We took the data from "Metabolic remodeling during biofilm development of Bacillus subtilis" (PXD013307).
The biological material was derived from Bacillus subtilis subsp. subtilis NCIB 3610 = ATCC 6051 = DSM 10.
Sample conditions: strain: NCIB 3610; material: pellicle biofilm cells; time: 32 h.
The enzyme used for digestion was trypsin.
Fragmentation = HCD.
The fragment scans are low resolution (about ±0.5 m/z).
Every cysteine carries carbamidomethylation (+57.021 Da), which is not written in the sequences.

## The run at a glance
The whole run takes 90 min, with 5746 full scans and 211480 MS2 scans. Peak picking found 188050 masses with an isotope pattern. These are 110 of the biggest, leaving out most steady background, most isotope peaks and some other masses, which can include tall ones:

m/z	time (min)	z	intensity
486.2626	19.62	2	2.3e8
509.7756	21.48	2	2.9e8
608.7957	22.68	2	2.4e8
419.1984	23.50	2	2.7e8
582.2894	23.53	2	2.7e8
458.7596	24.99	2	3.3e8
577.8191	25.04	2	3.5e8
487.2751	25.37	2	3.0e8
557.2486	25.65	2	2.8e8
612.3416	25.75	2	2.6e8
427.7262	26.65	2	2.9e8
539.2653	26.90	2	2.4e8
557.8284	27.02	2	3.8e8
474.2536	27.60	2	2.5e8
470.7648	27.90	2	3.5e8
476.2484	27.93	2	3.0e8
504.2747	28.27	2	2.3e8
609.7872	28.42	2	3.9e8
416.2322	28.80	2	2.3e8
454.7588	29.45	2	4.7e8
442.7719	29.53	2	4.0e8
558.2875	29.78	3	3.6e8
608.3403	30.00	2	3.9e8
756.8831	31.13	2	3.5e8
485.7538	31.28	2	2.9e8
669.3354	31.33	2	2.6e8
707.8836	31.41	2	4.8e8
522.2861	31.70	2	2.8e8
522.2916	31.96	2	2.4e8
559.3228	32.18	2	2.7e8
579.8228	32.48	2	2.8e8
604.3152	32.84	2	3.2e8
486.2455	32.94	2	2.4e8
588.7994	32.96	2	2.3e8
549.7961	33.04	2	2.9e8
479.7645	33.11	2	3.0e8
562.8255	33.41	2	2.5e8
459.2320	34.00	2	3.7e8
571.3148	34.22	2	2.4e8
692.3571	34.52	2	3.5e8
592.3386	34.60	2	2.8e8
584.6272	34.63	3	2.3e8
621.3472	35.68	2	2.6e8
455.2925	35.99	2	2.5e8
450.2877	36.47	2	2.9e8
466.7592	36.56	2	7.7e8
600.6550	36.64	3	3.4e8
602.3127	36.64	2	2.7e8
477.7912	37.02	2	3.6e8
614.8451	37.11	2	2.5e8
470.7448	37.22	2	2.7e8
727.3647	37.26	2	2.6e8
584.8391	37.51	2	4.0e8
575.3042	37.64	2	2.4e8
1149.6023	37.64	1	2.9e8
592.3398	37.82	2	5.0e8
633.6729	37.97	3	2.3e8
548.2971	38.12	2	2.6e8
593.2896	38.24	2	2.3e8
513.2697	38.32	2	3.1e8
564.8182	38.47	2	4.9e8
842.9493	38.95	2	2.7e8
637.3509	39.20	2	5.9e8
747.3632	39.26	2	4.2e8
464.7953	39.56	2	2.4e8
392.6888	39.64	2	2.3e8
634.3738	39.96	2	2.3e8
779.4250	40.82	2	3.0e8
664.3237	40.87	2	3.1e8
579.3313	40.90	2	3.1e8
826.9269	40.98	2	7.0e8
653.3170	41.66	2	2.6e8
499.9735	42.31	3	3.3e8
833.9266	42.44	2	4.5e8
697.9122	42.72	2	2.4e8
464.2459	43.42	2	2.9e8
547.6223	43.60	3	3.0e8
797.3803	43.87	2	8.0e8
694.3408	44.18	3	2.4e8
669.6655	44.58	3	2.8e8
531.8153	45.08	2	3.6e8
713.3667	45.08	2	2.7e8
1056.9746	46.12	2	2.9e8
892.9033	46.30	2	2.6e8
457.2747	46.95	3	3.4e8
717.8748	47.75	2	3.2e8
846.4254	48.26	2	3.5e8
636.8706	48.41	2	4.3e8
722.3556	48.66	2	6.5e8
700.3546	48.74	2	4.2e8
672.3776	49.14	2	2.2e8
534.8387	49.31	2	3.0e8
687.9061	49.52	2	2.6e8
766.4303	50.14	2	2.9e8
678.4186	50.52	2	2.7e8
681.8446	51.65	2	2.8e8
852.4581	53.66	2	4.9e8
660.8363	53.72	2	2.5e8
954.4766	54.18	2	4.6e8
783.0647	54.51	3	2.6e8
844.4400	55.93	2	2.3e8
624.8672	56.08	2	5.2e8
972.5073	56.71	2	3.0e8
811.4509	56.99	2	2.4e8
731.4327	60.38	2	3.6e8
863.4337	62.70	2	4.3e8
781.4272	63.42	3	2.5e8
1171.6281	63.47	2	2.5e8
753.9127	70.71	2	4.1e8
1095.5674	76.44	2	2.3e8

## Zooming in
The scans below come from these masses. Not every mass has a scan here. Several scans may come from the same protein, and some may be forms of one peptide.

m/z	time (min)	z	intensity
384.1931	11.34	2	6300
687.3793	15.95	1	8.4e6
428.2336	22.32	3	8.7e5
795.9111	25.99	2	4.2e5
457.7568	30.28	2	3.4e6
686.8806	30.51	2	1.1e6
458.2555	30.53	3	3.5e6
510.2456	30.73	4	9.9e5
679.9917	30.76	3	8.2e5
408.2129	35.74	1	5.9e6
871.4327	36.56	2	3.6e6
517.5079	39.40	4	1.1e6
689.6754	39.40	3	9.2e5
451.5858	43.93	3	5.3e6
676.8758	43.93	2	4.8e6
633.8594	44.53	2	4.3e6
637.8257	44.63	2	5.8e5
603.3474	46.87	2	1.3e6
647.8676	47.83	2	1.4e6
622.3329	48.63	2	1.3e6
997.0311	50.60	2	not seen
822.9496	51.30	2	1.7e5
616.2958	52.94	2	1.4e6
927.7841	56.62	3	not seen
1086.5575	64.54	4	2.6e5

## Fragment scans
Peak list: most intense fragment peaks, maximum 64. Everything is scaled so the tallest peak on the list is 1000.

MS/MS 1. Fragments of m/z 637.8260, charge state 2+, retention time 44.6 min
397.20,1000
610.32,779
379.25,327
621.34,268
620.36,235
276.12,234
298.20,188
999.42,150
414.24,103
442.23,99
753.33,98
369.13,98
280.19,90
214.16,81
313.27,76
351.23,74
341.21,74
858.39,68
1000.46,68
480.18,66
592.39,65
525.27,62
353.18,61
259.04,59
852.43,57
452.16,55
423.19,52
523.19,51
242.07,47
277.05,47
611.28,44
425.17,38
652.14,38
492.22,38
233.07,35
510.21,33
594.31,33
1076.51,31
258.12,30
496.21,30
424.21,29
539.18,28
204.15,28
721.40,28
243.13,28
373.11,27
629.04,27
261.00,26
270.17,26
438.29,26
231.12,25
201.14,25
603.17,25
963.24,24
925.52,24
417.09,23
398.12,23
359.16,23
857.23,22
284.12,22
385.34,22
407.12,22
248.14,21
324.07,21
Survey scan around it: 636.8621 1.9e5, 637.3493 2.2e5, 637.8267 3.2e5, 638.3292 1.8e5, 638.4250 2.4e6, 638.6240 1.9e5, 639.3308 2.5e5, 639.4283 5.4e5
Proposed peptides: {"FQFVTEATFGK": "90%"}
Annotation: 276.12: b2, 999.42: y9, 753.33: y7, 351.23: y3, 1000.46: y9 iso1, 259.04: b2-NH3, 852.43: y8, 452.16: y4, 423.19: b3, 523.19: y5, 258.12: b2-H2O, 204.15: y2, 248.14: a2

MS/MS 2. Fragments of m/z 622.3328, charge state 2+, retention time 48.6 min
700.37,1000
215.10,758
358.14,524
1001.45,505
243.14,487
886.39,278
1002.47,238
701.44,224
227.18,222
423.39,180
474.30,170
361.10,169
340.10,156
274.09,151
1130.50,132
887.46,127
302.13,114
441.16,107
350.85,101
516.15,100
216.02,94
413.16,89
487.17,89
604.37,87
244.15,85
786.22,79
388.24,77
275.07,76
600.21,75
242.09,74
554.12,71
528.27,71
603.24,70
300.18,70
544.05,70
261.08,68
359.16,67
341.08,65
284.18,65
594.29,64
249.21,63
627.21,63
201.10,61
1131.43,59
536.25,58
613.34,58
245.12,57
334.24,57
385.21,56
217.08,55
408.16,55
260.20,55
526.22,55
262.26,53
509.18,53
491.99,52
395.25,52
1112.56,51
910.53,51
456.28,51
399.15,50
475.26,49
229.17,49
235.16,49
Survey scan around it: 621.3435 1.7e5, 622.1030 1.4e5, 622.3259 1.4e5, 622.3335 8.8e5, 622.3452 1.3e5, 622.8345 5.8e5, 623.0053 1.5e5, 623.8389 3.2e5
Proposed peptides: {"LEDWPELTLK": "99%"}
Annotation: 700.37: y6, 215.10: a2, 358.14: b3, 1001.45: y8, 243.14: b2, 886.39: y7, 1002.47: y8 iso1, 701.44: y6 iso1, 474.30: y4, 361.10: y3, 340.10: b3-H2O, 1130.50: y9, 887.46: y7 iso1, 302.13: y5++, 350.85: y6++, 516.15: a4, 242.09: y2-H2O, 603.24: y5, 544.05: b4, 359.16: b3 iso1, 1131.43: y9 iso1, 260.20: y2, 526.22: b4-H2O, 1112.56: y9-H2O, 456.28: y4-H2O, 475.26: y4 iso1

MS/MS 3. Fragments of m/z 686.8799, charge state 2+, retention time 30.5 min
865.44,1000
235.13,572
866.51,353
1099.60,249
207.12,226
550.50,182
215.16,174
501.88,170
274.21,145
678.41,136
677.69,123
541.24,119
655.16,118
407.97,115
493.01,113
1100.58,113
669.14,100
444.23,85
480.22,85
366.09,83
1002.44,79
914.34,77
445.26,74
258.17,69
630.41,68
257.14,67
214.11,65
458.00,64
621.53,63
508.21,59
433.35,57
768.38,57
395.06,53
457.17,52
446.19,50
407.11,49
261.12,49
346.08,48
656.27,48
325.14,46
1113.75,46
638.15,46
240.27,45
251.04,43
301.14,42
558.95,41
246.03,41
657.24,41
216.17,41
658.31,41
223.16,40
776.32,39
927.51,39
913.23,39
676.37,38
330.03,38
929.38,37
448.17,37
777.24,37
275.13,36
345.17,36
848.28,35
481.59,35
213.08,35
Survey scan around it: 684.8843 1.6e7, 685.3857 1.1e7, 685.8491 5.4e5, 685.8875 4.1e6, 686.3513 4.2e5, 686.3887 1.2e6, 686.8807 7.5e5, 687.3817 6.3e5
Proposed peptides: {"ICPHPINPVAVR": "99%"}
Annotation: 865.44: y8, 866.51: y8 iso1, 1099.60: y10 or b10, 550.50: y10++ or b10++, 501.88: y9++, 274.21: y2 or b2, 677.69: prec-H2O++, 541.24: y5, 655.16: y6, 444.23: y4, 480.22: a4, 1002.44: y9, 630.41: y11++, 508.21: b4, 433.35: y8++, 768.38: y7, 656.27: y6 iso1, 246.03: a2, 929.38: b8, 345.17: y3

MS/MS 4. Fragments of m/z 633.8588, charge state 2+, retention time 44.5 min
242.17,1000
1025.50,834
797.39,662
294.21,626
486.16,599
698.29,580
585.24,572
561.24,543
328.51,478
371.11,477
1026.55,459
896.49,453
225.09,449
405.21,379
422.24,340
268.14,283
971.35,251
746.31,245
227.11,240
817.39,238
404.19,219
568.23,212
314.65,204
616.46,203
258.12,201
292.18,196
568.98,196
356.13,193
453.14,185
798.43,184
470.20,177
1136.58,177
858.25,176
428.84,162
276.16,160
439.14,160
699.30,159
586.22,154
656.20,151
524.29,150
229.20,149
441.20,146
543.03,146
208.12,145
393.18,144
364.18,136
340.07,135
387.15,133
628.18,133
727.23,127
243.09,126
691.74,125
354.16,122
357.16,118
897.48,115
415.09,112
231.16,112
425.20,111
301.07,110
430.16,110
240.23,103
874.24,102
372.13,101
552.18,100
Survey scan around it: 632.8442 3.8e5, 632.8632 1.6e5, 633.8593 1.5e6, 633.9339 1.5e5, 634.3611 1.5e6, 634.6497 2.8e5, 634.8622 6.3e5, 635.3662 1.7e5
Proposed peptides: {"LQEVVLYQFK": "99%"}
Annotation: 242.17: b2, 1025.50: y8, 797.39: y6, 294.21: y2, 698.29: y5, 585.24: y4, 371.11: b3, 1026.55: y8 iso1, 896.49: y7, 225.09: b2-NH3, 405.21: y3-NH3, 422.24: y3, 817.39: a7, 404.19: y3-H2O, 568.23: y4-NH3 or y9-H2O++, 453.14: b4-NH3, 798.43: y6 iso1, 470.20: b4, 1136.58: y9-NH3, 276.16: y2-H2O, 699.30: y5 iso1, 586.22: y4 iso1, 354.16: b3-NH3, 897.48: y7 iso1, 372.13: b3 iso1, 552.18: b5-NH3

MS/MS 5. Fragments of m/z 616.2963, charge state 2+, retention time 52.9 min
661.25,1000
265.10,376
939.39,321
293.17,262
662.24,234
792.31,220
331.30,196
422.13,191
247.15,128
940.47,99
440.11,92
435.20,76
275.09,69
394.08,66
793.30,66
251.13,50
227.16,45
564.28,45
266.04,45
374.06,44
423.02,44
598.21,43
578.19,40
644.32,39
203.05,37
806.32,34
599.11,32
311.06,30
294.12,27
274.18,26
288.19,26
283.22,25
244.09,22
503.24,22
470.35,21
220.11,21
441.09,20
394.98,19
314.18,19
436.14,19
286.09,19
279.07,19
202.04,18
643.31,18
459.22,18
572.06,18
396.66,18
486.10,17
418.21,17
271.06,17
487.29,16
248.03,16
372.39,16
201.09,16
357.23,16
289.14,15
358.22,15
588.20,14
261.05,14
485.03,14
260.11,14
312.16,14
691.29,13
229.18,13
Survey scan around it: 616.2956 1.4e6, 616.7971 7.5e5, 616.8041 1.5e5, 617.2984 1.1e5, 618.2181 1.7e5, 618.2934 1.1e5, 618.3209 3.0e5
Proposed peptides: {"EYFMPEFLR": "99%"}
Annotation: 661.25: y5, 265.10: a2, 939.39: y7, 293.17: b2, 662.24: y5 iso1, 792.31: y6, 331.30: y5++, 422.13: b3-H2O, 940.47: y7 iso1, 440.11: b3, 435.20: y3, 275.09: b2-H2O, 793.30: y6 iso1, 564.28: y4, 423.02: b3-H2O iso1, 644.32: y5-NH3, 288.19: y2, 470.35: y7++, 441.09: b3 iso1, 436.14: y3 iso1

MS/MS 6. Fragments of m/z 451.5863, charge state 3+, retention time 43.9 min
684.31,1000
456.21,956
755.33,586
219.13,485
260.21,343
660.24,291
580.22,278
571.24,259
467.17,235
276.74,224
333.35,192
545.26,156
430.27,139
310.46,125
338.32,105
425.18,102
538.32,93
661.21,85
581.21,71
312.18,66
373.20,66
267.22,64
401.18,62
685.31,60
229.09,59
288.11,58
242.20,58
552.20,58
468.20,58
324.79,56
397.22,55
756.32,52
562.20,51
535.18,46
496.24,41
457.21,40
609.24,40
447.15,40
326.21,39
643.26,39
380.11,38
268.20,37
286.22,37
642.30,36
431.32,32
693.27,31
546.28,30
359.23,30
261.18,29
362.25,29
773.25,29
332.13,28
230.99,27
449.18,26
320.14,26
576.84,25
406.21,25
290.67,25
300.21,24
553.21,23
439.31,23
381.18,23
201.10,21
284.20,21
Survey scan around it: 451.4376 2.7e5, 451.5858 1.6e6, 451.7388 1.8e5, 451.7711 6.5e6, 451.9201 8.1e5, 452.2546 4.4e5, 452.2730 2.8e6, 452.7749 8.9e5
Proposed peptides: {"SLHELLDDGILK": "99%"}
Annotation: 260.21: y2, 660.24: y6, 580.22: b5, 467.17: b4, 545.26: y5, 430.27: y4, 338.32: b6-H2O++ or b3, 538.32: b10-H2O++, 661.21: y6 iso1, 581.21: b5 iso1, 373.20: y3, 468.20: b4 iso1, 562.20: b5-H2O, 431.32: y4 iso1, 693.27: b6, 546.28: y5 iso1, 449.18: b4-H2O, 320.14: b3-H2O, 576.84: y10++, 201.10: b2

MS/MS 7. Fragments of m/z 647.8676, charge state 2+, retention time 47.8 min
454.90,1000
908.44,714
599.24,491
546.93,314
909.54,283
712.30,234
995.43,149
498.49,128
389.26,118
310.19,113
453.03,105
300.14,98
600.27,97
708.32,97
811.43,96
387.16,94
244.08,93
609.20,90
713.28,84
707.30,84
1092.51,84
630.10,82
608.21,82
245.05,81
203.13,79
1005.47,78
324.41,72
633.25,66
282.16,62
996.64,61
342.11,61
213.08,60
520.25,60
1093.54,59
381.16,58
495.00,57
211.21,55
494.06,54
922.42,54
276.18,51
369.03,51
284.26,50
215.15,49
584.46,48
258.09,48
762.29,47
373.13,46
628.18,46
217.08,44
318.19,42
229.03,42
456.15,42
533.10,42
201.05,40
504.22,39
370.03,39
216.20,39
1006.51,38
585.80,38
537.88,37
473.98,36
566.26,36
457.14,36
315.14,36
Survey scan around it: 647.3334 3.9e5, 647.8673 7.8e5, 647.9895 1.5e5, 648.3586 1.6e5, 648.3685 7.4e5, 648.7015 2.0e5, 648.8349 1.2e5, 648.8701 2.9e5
Proposed peptides: {"SDPSPVLPILEK": "99%"}
Annotation: 454.90: y8++, 908.44: y8, 599.24: y5, 546.93: y10++, 909.54: y8 iso1, 712.30: y6, 995.43: y9, 498.49: y9++, 389.26: y3, 300.14: b3, 600.27: y5 iso1, 811.43: y7, 387.16: b4, 713.28: y6 iso1, 1092.51: y10, 203.13: b2, 1093.54: y10 iso1, 276.18: y2, 369.03: b4-H2O, 258.09: y2-H2O, 456.15: a5

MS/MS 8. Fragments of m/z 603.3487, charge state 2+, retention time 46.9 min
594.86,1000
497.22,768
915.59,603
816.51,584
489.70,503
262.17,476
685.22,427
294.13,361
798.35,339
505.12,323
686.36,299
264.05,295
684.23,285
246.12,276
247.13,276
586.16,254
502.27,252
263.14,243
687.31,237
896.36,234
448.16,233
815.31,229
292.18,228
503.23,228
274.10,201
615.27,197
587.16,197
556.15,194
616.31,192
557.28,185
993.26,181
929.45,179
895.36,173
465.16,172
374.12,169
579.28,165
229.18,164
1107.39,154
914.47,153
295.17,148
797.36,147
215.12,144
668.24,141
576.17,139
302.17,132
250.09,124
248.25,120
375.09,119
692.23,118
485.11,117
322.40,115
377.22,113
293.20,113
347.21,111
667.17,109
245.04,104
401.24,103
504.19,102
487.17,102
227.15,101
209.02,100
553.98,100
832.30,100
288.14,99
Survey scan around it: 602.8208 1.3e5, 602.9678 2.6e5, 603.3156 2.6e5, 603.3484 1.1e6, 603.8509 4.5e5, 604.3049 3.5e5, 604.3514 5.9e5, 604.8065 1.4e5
Proposed peptides: {"QYVEALTILR": "99%"}
Annotation: 264.05: a2, 502.27: y4, 815.31: y7, 292.18: b2, 274.10: b2-H2O, 615.27: y5, 374.12: b3-NH3, 914.47: y8, 401.24: y3, 288.14: y2

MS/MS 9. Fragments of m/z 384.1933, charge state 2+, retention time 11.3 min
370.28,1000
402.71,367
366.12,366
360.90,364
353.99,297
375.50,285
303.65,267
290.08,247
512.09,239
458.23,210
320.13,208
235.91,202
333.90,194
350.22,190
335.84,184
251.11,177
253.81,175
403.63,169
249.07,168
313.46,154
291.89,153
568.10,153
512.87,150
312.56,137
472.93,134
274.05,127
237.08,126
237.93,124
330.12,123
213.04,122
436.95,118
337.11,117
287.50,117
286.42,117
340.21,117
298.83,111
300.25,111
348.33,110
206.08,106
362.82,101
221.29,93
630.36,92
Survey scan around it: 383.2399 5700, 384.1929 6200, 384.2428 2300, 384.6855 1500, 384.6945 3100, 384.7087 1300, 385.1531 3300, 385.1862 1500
Proposed peptides: no reliable match

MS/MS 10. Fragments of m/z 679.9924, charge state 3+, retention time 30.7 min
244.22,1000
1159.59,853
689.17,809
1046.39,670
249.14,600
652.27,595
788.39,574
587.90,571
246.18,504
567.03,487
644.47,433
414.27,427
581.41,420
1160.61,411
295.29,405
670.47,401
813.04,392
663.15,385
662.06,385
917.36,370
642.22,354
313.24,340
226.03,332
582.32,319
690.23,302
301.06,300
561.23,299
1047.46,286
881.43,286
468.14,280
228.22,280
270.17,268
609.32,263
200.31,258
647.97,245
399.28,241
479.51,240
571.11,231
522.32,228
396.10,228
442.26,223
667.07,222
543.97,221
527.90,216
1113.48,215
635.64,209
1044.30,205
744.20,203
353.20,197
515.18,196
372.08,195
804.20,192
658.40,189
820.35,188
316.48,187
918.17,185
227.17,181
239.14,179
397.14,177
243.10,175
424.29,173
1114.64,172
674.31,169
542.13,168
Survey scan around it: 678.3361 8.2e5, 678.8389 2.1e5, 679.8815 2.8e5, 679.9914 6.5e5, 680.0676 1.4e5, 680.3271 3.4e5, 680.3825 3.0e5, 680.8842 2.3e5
Proposed peptides: {"LYHTNDLHSHFENWPK": "99%"}
Annotation: 244.22: y2, 249.14: a2, 414.27: b3, 813.04: y13++, 881.43: y14++, 647.97: y10++, 479.51: y7++, 1044.30: y8, 744.20: b6, 515.18: b4, 820.35: y6

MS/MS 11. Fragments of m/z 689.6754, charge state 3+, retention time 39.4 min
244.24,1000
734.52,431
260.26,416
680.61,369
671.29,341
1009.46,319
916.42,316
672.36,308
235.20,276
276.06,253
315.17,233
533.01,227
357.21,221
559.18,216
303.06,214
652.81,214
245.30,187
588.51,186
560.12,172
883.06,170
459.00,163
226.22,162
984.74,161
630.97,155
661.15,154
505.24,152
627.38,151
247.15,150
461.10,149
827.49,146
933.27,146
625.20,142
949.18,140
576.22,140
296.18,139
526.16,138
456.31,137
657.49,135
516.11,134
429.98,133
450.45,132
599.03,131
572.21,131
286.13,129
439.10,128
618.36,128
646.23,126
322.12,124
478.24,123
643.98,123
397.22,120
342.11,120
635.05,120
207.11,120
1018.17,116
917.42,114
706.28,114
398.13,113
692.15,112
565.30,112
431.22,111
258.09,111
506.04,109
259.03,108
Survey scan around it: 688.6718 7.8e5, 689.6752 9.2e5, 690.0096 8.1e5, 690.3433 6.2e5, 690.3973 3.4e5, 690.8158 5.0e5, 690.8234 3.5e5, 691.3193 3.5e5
Proposed peptides: {"VADQWYGTHPHTDWIIK": "99%"}
Annotation: 734.52: y12++, 260.26: y2, 1009.46: y8, 559.18: y4, 652.81: y11++, 984.74: y16++, 505.24: y8++, 461.10: b8++, 827.49: y13++, 949.18: y15++, 286.13: b3, 258.09: a3

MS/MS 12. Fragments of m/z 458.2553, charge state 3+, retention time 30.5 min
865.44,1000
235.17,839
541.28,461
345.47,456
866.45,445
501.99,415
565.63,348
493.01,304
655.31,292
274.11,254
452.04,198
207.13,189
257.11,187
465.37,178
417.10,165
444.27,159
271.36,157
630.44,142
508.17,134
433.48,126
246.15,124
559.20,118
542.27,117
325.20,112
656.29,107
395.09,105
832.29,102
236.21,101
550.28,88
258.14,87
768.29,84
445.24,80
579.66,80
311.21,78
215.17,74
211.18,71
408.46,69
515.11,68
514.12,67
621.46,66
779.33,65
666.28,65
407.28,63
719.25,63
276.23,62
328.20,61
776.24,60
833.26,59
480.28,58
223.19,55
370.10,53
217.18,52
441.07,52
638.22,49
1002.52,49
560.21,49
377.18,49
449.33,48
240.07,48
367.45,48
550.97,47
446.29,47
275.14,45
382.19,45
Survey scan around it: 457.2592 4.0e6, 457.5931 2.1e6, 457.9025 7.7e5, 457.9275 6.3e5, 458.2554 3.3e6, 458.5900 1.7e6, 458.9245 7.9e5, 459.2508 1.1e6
The same neutral mass as scan 3, at another charge and at about the same time. The peaks in common include scan 3's y5, y6, y7, y8, y8++, y9, y9++ and y11++.
Proposed peptides: {"ICPHPINPVAVR": "99%"}
Annotation: 865.44: y8, 541.28: y5, 866.45: y8 iso1, 501.99: y9++, 655.31: y6, 274.11: y2 or b2, 257.11: y2-NH3, 465.37: b8++, 417.10: b7++, 444.27: y4, 271.36: y5++, 630.44: y11++, 508.17: b4, 433.48: y8++, 246.15: a2, 542.27: y5 iso1, 656.29: y6 iso1, 832.29: b7, 550.28: y10++ or b10++, 768.29: y7, 833.26: b7 iso1, 1002.52: y9

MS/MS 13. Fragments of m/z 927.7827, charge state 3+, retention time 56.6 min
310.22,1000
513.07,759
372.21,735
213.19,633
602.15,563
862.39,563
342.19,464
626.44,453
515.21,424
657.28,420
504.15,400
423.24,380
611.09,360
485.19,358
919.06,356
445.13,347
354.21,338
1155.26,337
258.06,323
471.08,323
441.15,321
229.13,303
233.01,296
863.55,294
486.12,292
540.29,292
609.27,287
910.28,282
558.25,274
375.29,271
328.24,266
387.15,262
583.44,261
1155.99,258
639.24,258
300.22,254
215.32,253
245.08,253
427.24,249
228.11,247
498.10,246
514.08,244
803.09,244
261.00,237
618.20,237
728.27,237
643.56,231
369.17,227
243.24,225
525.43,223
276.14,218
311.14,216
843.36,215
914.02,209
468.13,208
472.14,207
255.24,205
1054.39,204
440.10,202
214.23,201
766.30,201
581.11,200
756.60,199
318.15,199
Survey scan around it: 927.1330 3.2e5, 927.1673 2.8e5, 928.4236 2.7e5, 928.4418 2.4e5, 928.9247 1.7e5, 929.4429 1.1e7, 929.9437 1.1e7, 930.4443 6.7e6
Proposed peptides: unknown

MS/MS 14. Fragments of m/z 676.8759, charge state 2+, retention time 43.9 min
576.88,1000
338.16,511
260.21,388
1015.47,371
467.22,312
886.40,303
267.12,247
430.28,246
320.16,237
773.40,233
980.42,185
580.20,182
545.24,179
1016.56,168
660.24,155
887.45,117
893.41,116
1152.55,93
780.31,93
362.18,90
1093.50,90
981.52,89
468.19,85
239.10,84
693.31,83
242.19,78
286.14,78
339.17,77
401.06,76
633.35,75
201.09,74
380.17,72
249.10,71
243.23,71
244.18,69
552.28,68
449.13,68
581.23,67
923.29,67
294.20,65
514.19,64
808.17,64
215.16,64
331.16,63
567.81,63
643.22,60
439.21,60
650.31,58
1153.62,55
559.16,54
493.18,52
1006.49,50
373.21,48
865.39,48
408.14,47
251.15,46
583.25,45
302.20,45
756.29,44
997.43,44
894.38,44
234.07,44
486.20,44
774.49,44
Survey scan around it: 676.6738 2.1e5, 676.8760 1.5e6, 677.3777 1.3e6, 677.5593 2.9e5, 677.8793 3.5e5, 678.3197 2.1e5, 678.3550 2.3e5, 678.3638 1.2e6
Same neutral mass as scan 6, at another charge and at about the same time. The peaks in common include that scan's b5, b6, y2, y3, y4, y5, y6 and y10++.
Proposed peptides: {"SLHELLDDGILK": "99%"}
Annotation: 576.88: y10++, 338.16: b3, 260.21: y2, 1015.47: y9, 467.22: b4, 886.40: y8, 430.28: y4, 320.16: b3-H2O, 773.40: y7, 980.42: b9, 580.20: b5, 545.24: y5, 1016.56: y9 iso1, 660.24: y6, 887.45: y8 iso1, 1152.55: y10, 1093.50: b10, 981.52: b9 iso1, 468.19: b4 iso1, 693.31: b6, 242.19: y2-H2O, 633.35: y11++, 201.09: b2, 552.28: a5, 449.13: b4-H2O, 581.23: b5 iso1, 923.29: b8, 643.22: y6-NH3, 439.21: a4, 1153.62: y10 iso1, 373.21: y3, 756.29: y7-NH3, 997.43: y9-H2O, 774.49: y7 iso1

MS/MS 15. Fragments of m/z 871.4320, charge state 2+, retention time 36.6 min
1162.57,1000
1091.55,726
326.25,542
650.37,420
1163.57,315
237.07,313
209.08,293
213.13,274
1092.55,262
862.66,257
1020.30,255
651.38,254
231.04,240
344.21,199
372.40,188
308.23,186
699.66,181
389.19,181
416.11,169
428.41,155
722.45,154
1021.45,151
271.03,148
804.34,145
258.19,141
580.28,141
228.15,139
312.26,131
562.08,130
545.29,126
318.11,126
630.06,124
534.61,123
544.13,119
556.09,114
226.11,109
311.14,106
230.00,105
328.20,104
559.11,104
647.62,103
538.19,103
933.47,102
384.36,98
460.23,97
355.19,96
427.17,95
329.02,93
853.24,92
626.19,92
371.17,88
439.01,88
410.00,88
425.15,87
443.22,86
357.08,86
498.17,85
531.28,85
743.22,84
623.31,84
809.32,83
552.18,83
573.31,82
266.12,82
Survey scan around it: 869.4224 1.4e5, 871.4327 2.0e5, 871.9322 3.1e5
Proposed peptides: {"ETIVHAASEQMEQLR": "99%"}
Annotation: 1162.57: y10, 1091.55: y9, 326.25: b3-H2O, 650.37: y11++, 1163.57: y10 iso1, 213.13: b2-H2O, 1092.55: y9 iso1, 862.66: prec-H2O++, 651.38: b6, 231.04: b2, 344.21: b3, 722.45: b7, 804.34: y6, 580.28: b5, 545.29: y4, 933.47: y7, 443.22: b4, 623.31: a6

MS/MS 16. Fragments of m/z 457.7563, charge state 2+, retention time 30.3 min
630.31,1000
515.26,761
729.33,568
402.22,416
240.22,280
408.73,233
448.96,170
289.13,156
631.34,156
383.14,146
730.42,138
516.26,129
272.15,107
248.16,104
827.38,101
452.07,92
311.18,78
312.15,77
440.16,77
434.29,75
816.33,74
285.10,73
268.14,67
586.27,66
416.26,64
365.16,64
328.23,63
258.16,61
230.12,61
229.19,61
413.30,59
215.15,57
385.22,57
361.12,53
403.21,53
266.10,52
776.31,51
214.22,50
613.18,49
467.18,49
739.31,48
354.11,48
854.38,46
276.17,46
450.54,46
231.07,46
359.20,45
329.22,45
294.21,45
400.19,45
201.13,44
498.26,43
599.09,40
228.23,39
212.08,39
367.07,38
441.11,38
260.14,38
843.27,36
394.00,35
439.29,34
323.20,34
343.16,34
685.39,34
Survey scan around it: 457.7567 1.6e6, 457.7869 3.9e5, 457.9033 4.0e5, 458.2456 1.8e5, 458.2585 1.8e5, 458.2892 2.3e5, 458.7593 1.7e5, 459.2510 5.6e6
Proposed peptides: {"ANVDLLNR": "99%"}
Annotation: 630.31: y5, 515.26: y4, 729.33: y6, 402.22: y3, 448.96: prec-H2O++, 289.13: y2, 631.34: y5 iso1, 383.14: b4-NH3, 730.42: y6 iso1, 516.26: y4 iso1, 272.15: y2-NH3, 285.10: b3, 268.14: b3-NH3, 385.22: y3-NH3, 403.21: y3 iso1, 400.19: b4, 498.26: y4-NH3

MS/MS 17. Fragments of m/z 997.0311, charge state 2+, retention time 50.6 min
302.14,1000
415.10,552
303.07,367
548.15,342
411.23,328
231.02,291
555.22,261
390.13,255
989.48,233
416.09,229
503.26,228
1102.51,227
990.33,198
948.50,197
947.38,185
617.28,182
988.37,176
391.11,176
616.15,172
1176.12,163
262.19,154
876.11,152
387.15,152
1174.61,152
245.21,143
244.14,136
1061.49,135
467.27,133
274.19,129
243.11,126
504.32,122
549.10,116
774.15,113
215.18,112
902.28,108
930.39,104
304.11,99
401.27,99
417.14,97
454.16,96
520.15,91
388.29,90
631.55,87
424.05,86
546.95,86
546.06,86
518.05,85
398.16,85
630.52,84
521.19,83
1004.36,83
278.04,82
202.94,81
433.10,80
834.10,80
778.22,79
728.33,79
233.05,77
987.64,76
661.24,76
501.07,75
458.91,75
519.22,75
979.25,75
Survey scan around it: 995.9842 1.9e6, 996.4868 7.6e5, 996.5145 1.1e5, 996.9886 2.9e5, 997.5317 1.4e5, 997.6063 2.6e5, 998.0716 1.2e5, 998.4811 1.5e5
Proposed peptides: {"EIYNEELISQLIHHVR": "99%"}
Annotation: 548.15: y4, 411.23: y3, 989.48: y8, 503.26: b4-NH3, 1102.51: y9, 876.11: y14++, 274.19: y2, 243.11: b2, 549.10: y4 iso1, 774.15: y6, 215.18: a2, 902.28: y7, 520.15: b4, 1004.36: b8, 778.22: b6, 728.33: y12-H2O++, 661.24: y5

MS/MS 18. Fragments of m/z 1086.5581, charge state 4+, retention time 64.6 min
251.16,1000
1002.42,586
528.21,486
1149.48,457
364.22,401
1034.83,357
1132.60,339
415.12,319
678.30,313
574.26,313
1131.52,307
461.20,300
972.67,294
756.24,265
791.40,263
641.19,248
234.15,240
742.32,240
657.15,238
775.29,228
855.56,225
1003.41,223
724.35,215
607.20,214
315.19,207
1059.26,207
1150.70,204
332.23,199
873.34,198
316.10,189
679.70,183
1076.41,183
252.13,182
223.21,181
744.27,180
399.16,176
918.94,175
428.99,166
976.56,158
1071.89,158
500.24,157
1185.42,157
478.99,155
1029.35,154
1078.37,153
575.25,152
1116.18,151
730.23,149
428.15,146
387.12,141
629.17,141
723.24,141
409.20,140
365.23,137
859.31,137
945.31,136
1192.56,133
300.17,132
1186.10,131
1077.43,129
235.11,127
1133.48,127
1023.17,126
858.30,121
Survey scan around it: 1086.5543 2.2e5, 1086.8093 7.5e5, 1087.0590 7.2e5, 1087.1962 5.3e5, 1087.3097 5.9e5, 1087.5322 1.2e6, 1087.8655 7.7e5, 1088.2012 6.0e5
Proposed peptides: {"LHIDGAAIGNNEGITLPHEELAALYDHAEFPVIVSNLFDK": "90%"}
Annotation: 251.16: b2, 364.22: b3, 678.30: b7, 1131.52: y10 or y20++, 461.20: b4-H2O, 791.40: b8, 607.20: b6, 223.21: a2, 723.24: y6, 409.20: y3, 365.23: b3 iso1

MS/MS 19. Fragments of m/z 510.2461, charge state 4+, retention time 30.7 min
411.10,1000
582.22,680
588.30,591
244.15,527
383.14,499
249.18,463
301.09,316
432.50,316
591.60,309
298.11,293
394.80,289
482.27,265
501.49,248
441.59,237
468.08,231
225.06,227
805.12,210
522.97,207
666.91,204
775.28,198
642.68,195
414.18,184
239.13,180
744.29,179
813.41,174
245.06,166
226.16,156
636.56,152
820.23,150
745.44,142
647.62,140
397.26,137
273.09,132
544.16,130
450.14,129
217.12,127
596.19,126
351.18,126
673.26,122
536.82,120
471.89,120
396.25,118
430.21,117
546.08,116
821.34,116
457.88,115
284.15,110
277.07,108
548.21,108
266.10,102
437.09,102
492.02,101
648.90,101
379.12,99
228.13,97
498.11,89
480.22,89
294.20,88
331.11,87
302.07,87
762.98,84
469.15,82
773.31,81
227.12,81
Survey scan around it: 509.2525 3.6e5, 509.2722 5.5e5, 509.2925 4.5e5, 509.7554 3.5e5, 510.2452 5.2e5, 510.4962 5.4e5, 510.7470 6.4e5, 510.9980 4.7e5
The same neutral mass as scan 10, at another charge and at about the same time. Recurring here: scan 10's b3, b6, y2 and y6.
Proposed peptides: {"LYHTNDLHSHFENWPK": "99%"}
Annotation: 588.30: y14+++, 244.15: y2, 249.18: a2, 432.50: y10+++, 591.60: y9++, 805.12: b13++, 522.97: y8++, 414.18: b3, 744.29: b6, 820.23: y6, 544.16: y4, 673.26: y5, 430.21: y3, 277.07: b2

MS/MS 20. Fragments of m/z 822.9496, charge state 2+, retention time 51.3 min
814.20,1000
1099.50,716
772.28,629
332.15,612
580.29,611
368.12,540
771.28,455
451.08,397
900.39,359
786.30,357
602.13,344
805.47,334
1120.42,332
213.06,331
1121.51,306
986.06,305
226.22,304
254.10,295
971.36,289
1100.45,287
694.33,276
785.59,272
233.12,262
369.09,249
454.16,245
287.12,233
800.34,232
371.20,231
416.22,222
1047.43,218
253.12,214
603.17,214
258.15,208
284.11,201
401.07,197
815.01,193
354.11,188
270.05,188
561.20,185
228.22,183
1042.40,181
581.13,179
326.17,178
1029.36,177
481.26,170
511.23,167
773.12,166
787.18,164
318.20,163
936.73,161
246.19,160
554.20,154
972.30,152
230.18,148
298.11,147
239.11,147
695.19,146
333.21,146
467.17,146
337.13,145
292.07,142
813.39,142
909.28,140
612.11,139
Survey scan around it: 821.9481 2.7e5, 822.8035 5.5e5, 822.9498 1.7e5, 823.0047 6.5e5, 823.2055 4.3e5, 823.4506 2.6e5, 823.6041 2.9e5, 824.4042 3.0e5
Proposed peptides: unassigned

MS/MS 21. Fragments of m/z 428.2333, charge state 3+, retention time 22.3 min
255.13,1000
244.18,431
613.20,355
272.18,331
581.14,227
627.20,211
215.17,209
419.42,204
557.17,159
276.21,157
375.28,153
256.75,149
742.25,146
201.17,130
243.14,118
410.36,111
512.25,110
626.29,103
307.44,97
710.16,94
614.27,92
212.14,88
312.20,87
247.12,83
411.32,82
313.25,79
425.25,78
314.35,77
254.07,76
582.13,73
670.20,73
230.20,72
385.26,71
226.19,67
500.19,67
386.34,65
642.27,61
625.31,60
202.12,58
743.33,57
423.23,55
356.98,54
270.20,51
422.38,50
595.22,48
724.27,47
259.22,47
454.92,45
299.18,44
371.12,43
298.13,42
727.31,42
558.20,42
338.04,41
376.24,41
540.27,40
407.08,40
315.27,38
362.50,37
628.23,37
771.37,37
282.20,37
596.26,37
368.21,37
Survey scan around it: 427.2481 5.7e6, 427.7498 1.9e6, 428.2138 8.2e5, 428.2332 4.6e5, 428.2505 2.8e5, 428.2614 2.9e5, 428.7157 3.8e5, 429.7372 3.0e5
Proposed peptides: {"RLDDGITHVTR": "99%"}
Annotation: 613.20: y5, 557.17: b5, 276.21: y2, 375.28: y3, 256.75: y4++, 243.14: y6+++, 512.25: y4, 307.44: y5++, 614.27: y5 iso1, 670.20: b6, 385.26: b3, 500.19: b4, 270.20: b2, 558.20: b5 iso1, 376.24: y3 iso1, 771.37: b7

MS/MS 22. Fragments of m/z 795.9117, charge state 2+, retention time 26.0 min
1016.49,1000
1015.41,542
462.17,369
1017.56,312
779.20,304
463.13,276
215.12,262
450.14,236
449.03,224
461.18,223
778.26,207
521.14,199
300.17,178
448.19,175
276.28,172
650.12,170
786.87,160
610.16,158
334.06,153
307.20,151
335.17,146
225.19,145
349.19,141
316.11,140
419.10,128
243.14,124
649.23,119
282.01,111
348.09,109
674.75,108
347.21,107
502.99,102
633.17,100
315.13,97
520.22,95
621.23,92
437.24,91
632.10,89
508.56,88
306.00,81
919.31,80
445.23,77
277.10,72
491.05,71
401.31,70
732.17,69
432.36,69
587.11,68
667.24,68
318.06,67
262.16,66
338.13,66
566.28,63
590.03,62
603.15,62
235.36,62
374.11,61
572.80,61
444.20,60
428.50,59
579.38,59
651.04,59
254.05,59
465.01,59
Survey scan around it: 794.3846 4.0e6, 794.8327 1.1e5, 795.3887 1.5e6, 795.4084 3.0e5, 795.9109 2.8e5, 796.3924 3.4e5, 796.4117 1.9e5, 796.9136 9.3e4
Proposed peptides: {"EIGFKPNHTEVYR selected as M+1": "85%", "EIGFKPN[Deamidated]HTEVYR": "10%"}
Annotation for the leading candidate: 1015.41: y8, 462.17: b8++, 215.12: a2, 300.17: b3, 225.19: b2-H2O, 419.10: a4 or y3-H2O, 243.14: b2, 282.01: b3-H2O, 437.24: y3, 508.56: y8++, 667.24: y5, 338.13: y2, 566.28: y4

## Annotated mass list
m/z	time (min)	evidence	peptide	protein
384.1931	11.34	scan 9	not assigned	-
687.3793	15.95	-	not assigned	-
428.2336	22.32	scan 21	RLDDGITHVTR	yunD
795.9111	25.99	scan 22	EIGFKPNHTEVYR selected as M+1	rtp
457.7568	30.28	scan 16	ANVDLLNR	yunD
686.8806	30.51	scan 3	ICPHPINPVAVR	yunD
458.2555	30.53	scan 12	ICPHPINPVAVR	yunD
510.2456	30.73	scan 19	LYHTNDLHSHFENWPK	yunD
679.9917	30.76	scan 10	LYHTNDLHSHFENWPK	yunD
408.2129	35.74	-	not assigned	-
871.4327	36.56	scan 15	ETIVHAASEQMEQLR	yunD
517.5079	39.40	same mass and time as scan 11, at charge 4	VADQWYGTHPHTDWIIK	yhaZ
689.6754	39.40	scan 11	VADQWYGTHPHTDWIIK	yhaZ
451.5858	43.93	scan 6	SLHELLDDGILK	rtp
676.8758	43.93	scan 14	SLHELLDDGILK	rtp
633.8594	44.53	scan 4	LQEVVLYQFK	rtp
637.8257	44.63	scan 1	FQFVTEATFGK	yunD
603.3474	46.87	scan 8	QYVEALTILR	yhaZ
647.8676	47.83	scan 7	SDPSPVLPILEK	yhaZ
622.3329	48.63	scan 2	LEDWPELTLK	yhaZ
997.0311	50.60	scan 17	EIYNEELISQLIHHVR	yhaZ
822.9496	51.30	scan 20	not assigned	-
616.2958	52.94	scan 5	EYFMPEFLR	yunD
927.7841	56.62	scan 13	not assigned	-
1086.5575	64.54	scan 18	LHIDGAAIGNNEGITLPHEELAALYDHAEFPVIVSNLFDK	yunD

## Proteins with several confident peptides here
- Scans 1, 3, 5, 10, 12, 15, 16, 18, 19 and 21: 8 peptides of Uncharacterized metallophosphoesterase YunD (yunD, O32133). These scans cover residues 7-22, 53-111, 339-350, 358-372, 397-407 and 445-453 of its 462 residues.
- Scans 2, 7, 8, 11 and 17: 5 peptides of Uncharacterized protein YhaZ (yhaZ, O07541). These scans cover residues 6-21, 38-47, 64-73, 168-179 and 210-226 of its 357 residues.
- Scans 4, 6, 14 and 22: 3 peptides of Replication termination protein (rtp, P0CI76). These scans cover residues 47-71 and 82-91 of its 122 residues.